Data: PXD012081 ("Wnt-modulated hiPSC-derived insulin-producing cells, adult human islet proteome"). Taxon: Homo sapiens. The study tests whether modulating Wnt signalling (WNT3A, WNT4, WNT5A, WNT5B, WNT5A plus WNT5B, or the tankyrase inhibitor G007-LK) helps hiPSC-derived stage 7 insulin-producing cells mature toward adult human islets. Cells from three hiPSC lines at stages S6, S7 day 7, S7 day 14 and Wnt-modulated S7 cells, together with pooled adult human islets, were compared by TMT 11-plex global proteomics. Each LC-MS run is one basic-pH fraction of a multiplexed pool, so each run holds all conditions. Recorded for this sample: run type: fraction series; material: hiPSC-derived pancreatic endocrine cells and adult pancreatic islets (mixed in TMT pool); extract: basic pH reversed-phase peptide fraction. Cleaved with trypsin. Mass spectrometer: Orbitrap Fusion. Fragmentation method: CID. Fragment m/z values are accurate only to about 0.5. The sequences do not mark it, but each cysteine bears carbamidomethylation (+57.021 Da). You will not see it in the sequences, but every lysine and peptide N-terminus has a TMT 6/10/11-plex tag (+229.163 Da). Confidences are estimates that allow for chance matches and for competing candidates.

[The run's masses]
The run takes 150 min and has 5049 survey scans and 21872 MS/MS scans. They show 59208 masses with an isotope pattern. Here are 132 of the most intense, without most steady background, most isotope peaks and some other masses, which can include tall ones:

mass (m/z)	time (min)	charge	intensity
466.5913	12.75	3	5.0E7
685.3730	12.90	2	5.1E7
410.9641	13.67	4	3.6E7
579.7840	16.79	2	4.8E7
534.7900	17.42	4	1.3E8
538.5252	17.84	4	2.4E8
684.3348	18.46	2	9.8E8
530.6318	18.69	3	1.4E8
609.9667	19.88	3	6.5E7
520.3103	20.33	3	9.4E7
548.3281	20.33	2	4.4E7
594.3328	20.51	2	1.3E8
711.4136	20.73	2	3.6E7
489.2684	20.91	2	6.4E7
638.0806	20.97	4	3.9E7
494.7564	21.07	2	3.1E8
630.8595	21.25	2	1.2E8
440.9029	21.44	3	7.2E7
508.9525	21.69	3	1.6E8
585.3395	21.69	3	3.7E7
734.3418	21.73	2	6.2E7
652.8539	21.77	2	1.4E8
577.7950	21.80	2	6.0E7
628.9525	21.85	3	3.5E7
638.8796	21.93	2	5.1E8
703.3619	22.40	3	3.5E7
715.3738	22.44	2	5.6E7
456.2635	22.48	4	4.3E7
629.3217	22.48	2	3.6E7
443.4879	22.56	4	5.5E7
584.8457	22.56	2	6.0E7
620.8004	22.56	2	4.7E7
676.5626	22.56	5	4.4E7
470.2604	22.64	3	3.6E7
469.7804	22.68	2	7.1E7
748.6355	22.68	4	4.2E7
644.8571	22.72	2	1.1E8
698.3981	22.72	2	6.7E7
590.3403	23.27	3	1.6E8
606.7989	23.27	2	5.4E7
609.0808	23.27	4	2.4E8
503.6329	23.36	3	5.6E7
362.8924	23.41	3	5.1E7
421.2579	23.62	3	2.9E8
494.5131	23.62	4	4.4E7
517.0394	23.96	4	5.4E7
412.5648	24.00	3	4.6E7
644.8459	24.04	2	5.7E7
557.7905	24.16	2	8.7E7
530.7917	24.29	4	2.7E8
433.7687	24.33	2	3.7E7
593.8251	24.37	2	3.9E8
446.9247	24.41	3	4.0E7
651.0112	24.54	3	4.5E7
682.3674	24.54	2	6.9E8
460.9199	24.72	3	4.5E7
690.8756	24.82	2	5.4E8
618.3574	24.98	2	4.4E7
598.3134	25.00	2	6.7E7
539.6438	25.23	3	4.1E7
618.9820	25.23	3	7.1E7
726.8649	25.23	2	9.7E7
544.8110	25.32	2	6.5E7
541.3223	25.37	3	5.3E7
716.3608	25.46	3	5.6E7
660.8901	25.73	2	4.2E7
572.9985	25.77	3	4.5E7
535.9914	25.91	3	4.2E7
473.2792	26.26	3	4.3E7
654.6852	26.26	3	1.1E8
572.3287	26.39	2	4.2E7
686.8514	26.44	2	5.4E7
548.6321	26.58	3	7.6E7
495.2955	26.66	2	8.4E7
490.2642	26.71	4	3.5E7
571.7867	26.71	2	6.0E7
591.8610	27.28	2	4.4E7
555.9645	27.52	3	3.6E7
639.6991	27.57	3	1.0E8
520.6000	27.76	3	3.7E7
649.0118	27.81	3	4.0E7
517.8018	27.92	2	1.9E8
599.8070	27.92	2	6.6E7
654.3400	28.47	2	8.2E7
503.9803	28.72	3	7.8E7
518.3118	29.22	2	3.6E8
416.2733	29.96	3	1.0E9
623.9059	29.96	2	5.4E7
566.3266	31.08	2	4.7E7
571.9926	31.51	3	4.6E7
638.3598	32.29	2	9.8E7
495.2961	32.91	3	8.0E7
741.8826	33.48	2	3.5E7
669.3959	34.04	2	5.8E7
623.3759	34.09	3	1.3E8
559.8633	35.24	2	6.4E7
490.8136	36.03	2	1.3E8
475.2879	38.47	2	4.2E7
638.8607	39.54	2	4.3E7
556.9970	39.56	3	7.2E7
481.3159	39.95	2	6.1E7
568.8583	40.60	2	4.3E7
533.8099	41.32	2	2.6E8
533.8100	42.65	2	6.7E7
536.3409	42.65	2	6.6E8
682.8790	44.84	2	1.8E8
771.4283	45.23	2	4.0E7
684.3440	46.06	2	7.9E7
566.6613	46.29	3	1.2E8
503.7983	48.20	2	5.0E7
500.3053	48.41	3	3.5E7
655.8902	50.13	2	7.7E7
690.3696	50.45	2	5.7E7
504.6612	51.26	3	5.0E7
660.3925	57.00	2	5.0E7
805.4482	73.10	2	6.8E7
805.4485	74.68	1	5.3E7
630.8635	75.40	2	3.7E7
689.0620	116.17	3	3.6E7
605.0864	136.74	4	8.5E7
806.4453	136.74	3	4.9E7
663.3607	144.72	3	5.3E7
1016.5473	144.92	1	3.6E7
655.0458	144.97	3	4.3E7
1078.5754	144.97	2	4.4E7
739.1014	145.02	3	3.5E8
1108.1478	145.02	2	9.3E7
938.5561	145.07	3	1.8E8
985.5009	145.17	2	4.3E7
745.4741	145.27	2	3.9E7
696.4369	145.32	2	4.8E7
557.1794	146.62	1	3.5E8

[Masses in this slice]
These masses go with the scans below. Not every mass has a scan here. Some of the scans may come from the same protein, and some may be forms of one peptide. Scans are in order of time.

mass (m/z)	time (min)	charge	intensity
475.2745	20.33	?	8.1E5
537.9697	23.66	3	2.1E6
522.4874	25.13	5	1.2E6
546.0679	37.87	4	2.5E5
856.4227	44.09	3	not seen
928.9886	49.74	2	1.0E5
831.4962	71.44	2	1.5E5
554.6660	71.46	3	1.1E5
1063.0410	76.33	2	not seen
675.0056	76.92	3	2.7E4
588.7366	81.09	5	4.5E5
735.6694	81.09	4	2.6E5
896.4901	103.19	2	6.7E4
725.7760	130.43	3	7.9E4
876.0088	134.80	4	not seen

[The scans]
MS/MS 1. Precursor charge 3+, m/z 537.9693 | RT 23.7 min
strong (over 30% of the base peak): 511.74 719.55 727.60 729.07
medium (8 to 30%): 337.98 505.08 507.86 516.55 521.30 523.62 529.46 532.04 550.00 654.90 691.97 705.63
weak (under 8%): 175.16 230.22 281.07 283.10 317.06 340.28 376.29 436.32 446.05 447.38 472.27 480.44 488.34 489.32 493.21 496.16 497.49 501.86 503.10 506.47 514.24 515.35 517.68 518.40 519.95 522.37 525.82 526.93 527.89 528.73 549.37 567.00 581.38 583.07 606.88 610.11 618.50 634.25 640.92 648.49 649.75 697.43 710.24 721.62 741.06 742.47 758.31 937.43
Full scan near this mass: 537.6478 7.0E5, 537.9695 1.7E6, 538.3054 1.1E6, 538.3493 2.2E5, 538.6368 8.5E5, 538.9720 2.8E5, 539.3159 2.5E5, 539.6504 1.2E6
Sequence: SYTCKPLER
Estimated confidence: 99%
From: Sideroflexin-4 (SFXN4, Q6P4A7)
Annotated peaks: 719.55 -> b8 2+, 550.00 -> b5 2+, 532.04 -> precursor-H2O 3+, 654.90 -> b7 2+, 516.55 -> y6 2+, 175.16 -> y1, 648.49 -> y8 2+, 514.24 -> y4, 480.44 -> b2, 567.00 -> y7 2+, 317.06 -> b1

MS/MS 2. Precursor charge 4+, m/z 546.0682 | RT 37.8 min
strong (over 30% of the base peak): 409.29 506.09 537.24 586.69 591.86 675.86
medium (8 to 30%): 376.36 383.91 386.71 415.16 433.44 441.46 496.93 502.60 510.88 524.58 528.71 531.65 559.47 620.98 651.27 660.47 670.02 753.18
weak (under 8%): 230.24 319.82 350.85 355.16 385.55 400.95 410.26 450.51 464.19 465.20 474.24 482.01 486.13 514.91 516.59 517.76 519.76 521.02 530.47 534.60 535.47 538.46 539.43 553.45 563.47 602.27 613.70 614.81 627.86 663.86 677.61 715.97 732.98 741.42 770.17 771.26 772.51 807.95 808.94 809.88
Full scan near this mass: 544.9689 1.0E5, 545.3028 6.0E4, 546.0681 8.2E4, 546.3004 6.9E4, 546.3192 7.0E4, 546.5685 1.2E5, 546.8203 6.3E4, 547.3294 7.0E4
Sequence: LKQVEDEKN[Deamidated]SFR
Estimated confidence: 95%
From: Myosin-9 (MYH9, P35579)
Annotated peaks: 591.86 -> b9 3+, 506.09 -> y6 2+, 586.69 -> b6 2+, 409.29 -> y3, 670.02 -> b11 3+, 415.16 -> b3 2+, 620.98 -> b10 3+, 651.27 -> b7 2+, 528.71 -> b5 2+, 496.93 -> y6-H2O 2+, 441.46 -> y5 2+, 410.26 -> y3 13C, 563.47 -> y7 2+, 741.42 -> y10 2+, 627.86 -> y8 2+

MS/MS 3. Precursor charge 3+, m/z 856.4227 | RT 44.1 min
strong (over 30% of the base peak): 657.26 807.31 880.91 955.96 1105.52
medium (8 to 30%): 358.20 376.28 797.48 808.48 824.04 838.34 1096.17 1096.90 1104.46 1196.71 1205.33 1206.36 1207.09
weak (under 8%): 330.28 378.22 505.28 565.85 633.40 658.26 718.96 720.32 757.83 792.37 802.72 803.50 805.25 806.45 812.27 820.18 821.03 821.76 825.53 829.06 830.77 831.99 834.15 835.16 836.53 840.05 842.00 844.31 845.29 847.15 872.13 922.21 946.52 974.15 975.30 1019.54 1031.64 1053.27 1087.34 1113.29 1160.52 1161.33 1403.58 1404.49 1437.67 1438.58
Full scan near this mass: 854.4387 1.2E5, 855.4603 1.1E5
Sequence: QPSDGMERPSSLMDSSQEK
Estimated confidence: 99%
From: Regulation of nuclear pre-mRNA domain-containing protein 2 (RPRD2, Q5VT52)
Annotated peaks: 1105.52 -> y18 2+, 955.96 -> y15 2+, 880.91 -> b14 2+, 807.31 -> y5, 657.26 -> b4, 358.20 -> b1, 797.48 -> y12 2+, 808.48 -> y5 13C, 376.28 -> y1, 565.85 -> b8 2+, 658.26 -> b4 13C, 330.28 -> a1, 1437.67 -> y11, 720.32 -> y4, 1438.58 -> y11 13C, 505.28 -> y2, 633.40 -> y3, 757.83 -> b12 2+

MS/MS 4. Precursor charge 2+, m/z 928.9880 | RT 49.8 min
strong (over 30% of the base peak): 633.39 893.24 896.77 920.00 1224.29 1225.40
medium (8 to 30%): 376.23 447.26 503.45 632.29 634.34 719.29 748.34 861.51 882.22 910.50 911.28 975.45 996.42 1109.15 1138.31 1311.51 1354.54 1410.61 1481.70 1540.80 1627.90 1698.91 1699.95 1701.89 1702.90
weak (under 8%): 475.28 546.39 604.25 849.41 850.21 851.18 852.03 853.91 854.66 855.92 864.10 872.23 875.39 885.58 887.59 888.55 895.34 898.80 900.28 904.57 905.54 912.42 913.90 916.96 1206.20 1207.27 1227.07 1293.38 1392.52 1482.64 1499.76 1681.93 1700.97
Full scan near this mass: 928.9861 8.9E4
Sequence: SGEESYNLDSVAK
Estimated confidence: 99%
From: N-acyl-aromatic-L-amino acid amidohydrolase (carboxylate-forming) (ACY3, Q96HD9)
Annotated peaks: 633.39 -> y4, 1224.29 -> b9, 1225.40 -> b9 13C, 920.00 -> precursor-H2O 2+, 632.29 -> b4, 1481.70 -> b12, 996.42 -> b7, 376.23 -> y1, 975.45 -> y7, 447.26 -> y2, 748.34 -> y5, 882.22 -> b6, 503.45 -> b3, 1410.61 -> b11, 861.51 -> y6, 719.29 -> b5, 1354.54 -> y10, 1311.51 -> b10, 1138.31 -> y8, 634.34 -> y4 13C, 1540.80 -> y12, 1392.52 -> b11-H2O, 475.28 -> a3, 546.39 -> y3, 1482.64 -> b12 13C

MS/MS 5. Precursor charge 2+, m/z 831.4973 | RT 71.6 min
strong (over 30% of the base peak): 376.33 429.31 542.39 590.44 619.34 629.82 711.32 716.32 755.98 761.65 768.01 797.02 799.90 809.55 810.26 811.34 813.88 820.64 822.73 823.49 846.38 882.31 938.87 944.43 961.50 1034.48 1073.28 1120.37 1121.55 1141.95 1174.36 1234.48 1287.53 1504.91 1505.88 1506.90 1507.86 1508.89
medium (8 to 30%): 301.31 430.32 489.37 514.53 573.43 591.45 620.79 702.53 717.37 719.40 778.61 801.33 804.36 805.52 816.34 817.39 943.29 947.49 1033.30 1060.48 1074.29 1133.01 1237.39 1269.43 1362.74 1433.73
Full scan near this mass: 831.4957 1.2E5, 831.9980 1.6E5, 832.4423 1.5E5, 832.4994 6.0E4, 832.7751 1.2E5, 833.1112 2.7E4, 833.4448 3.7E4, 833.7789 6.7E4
Sequence: AQLSSLNETIK
Estimated confidence: 99%
From: Spatacsin (SPG11, Q96JI7)
Annotated peaks: 376.33 -> y1, 822.73 -> precursor-H2O 2+, 429.31 -> b2, 590.44 -> y3, 542.39 -> b3, 716.32 -> b5, 719.40 -> y4, 489.37 -> y2, 514.53 -> a3, 573.43 -> y3-NH3, 301.31 -> b1, 702.53 -> y4-NH3, 430.32 -> b2 13C

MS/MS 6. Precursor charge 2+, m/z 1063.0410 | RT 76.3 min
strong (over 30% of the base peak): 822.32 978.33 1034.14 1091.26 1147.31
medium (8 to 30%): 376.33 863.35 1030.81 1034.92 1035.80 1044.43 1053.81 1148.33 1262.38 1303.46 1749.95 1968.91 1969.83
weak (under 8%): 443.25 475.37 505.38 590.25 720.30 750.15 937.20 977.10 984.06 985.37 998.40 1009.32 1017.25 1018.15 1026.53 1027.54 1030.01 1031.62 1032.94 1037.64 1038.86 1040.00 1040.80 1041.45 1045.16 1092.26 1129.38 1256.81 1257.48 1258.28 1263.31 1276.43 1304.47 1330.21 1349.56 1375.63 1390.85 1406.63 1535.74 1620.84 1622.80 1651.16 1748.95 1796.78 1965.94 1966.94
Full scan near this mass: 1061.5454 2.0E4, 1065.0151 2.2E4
Sequence: VSSSCLDLPDSTEEK
Estimated confidence: 99%
From: Regulation of nuclear pre-mRNA domain-containing protein 2 (RPRD2, Q5VT52)
Annotated peaks: 978.33 -> b7, 1147.31 -> y8, 1034.14 -> y7, 822.32 -> y5, 1091.26 -> b8, 1303.46 -> b10, 1262.38 -> y9, 1148.33 -> y8 13C, 1749.95 -> b14, 1053.81 -> precursor-H2O 2+, 376.33 -> y1, 863.35 -> b6, 1796.78 -> y14, 1535.74 -> y11, 1304.47 -> b10 13C, 1620.84 -> b13, 750.15 -> b5, 505.38 -> y2, 1129.38 -> y8-H2O, 1622.80 -> y12, 1375.63 -> y10, 590.25 -> b4, 475.37 -> a3, 937.20 -> y6, 1017.25 -> y7-NH3, 1092.26 -> b8 13C, 1263.31 -> y9 13C

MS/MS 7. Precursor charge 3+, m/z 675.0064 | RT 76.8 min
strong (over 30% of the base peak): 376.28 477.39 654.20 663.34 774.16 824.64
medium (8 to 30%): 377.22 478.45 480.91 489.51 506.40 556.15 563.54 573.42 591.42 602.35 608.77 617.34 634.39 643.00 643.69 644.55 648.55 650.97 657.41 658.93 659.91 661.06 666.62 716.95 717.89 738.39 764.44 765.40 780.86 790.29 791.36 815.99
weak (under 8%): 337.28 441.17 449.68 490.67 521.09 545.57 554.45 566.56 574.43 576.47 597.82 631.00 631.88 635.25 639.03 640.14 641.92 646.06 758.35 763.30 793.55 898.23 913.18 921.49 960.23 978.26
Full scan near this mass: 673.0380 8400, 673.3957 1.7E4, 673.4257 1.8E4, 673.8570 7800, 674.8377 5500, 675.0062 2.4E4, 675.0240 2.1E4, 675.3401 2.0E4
Sequence: M[Oxidation]VSEAGTGFCFNTK
Estimated confidence: 99%
From: Large ribosomal subunit protein bL33m (MRPL33, O75394)
Annotated peaks: 824.64 -> b13 2+, 376.28 -> y1, 774.16 -> b12 2+, 477.39 -> y2, 666.62 -> y10 2+, 563.54 -> b9 2+, 480.91 -> b8-H2O 2+, 591.42 -> y3, 738.39 -> y4, 716.95 -> b11 2+, 634.39 -> b10-H2O 2+, 478.45 -> y2 13C, 602.35 -> y8 2+, 573.42 -> y3-H2O, 921.49 -> b7, 631.00 -> y9 2+, 763.30 -> b5, 554.45 -> b9-H2O 2+

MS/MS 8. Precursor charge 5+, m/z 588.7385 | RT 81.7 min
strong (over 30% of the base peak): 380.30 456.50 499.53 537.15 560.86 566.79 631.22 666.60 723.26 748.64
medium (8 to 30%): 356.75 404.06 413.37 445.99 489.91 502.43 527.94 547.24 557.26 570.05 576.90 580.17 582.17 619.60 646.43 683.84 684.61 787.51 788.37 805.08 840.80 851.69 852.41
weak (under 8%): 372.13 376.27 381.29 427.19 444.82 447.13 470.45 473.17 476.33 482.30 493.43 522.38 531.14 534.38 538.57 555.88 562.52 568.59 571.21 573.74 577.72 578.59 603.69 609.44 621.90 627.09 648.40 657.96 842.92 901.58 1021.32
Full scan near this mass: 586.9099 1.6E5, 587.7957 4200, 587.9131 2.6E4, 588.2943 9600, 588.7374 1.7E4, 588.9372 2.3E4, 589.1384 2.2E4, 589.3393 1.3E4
Sequence: QKHSQAVEELAEQLEQTKR
Estimated confidence: 99%
From: Myosin-9 (MYH9, P35579)
Annotated peaks: 666.60 -> y9 2+, 499.53 -> b9 3+, 537.15 -> b10 3+, 748.64 -> b9 2+, 723.26 -> y10 2+, 560.86 -> b11 3+, 502.43 -> y6 2+, 619.60 -> b7 2+, 805.08 -> b10 2+, 787.51 -> y11 2+, 852.41 -> b3 or y12 2+, 445.99 -> y5 2+, 570.05 -> b6 2+, 683.84 -> b8 2+, 840.80 -> b11 2+, 646.43 -> b13 3+, 901.58 -> y13 2+

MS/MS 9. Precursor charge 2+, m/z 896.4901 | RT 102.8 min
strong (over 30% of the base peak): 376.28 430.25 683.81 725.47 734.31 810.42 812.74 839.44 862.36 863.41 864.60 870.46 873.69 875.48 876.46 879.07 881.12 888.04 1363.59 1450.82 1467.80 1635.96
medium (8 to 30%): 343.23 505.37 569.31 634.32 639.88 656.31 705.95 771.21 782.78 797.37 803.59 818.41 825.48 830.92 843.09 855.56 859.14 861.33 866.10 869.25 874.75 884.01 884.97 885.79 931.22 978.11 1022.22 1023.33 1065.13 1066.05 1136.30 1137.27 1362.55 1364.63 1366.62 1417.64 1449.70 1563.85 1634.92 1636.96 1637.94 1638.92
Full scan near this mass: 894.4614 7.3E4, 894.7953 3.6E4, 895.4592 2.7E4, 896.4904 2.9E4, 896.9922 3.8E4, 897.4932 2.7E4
Sequence: LSPENCPFLEK
Estimated confidence: 99%
From: Spatacsin (SPG11, Q96JI7)
Annotated peaks: 862.36 -> y5, 725.47 -> y10 2+, 430.25 -> b2, 376.28 -> y1, 1362.55 -> y9, 505.37 -> y2, 656.31 -> b4, 1449.70 -> y10, 1136.30 -> y7, 343.23 -> b1

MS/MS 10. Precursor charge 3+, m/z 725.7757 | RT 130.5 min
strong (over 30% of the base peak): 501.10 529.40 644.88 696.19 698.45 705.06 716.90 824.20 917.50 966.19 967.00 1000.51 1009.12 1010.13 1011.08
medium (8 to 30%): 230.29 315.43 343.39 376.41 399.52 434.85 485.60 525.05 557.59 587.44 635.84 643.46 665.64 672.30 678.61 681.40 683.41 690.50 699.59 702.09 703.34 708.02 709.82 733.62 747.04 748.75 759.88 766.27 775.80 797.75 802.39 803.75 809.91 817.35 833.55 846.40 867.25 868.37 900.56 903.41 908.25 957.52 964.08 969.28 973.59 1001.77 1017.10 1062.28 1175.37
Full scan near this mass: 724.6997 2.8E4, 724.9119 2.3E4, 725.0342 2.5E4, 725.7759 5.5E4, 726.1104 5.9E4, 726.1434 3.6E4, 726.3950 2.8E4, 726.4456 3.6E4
Sequence: IWPGYSELPAVKK
Estimated confidence: 99%
From: Cyclin-dependent kinase 11B (CDK11B, P21127)
Annotated peaks: 824.20 -> y11 2+, 917.50 -> y12 2+, 1000.51 -> y5, 529.40 -> b2, 557.59 -> y6 2+, 343.39 -> b1, 900.56 -> b12 2+, 775.80 -> y10 2+, 376.41 -> y1, 733.62 -> y2, 683.41 -> b4, 672.30 -> b10 2+, 665.64 -> y8 2+, 846.40 -> b5, 747.04 -> y9 2+

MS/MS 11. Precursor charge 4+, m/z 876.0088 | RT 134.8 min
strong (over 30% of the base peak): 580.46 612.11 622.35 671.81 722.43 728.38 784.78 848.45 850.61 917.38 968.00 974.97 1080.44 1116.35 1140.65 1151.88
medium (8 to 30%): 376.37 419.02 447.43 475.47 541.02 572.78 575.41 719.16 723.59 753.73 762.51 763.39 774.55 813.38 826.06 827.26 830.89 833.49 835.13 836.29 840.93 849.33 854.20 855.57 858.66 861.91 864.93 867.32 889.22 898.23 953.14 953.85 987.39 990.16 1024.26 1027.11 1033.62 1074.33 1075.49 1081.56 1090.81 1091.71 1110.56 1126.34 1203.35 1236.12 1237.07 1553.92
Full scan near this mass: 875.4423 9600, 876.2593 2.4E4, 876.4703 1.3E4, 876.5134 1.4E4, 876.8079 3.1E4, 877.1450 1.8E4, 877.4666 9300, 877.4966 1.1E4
Sequence: GLQKEEVVLLTHGDSVDKVADGFK
Estimated confidence: 99%
From: GMP synthase [glutamine-hydrolyzing] (GMPS, P49915)
Annotated peaks: 974.97 -> b21 3+, 728.38 -> b9 2+, 968.00 -> y14 2+, 612.11 -> y7 2+ or y13 3+, 671.81 -> b8 2+, 722.43 -> b16 3+, 784.78 -> b10 2+, 580.46 -> y3, 917.38 -> y13 2+, 848.45 -> y12 2+, 1080.44 -> y16 2+, 719.16 -> y9 2+ or b9-H2O 2+, 376.37 -> y1, 1024.26 -> y15 2+ or b15-H2O 2+, 762.51 -> y10 2+, 835.13 -> b11 2+

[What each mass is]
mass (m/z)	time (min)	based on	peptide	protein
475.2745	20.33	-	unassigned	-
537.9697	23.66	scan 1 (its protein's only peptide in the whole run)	SYTCKPLER	SFXN4 (rests on one peptide)
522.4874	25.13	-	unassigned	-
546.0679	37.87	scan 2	LKQVEDEKN[Deamidated]SFR	MYH9
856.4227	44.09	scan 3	QPSDGMERPSSLMDSSQEK	RPRD2
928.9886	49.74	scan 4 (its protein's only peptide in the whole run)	SGEESYNLDSVAK	ACY3 (rests on one peptide)
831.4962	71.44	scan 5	AQLSSLNETIK	SPG11
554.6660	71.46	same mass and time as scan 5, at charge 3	AQLSSLNETIK	SPG11
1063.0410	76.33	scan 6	VSSSCLDLPDSTEEK	RPRD2
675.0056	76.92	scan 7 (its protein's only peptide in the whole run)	M[Oxidation]VSEAGTGFCFNTK	MRPL33 (rests on one peptide)
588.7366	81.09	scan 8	QKHSQAVEELAEQLEQTKR	MYH9
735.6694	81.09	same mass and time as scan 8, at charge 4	QKHSQAVEELAEQLEQTKR	MYH9
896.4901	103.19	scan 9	LSPENCPFLEK	SPG11
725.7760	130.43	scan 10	IWPGYSELPAVKK	CDK11B
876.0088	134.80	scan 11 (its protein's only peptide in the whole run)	GLQKEEVVLLTHGDSVDKVADGFK	GMPS (rests on one peptide)

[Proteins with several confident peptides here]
- Scans 2 and 8: 2 peptides of Myosin-9 (MYH9, P35579). These scans cover residues 1192-1210 and 1331-1342 of its 1960 residues.
- Scans 3 and 6: 2 peptides of Regulation of nuclear pre-mRNA domain-containing protein 2 (RPRD2, Q5VT52). These scans cover residues 802-820 and 1067-1081 of its 1461 residues.
- Scans 5 and 9: 2 peptides of Spatacsin (SPG11, Q96JI7). These scans cover residues 340-350 and 1014-1024 of its 2443 residues.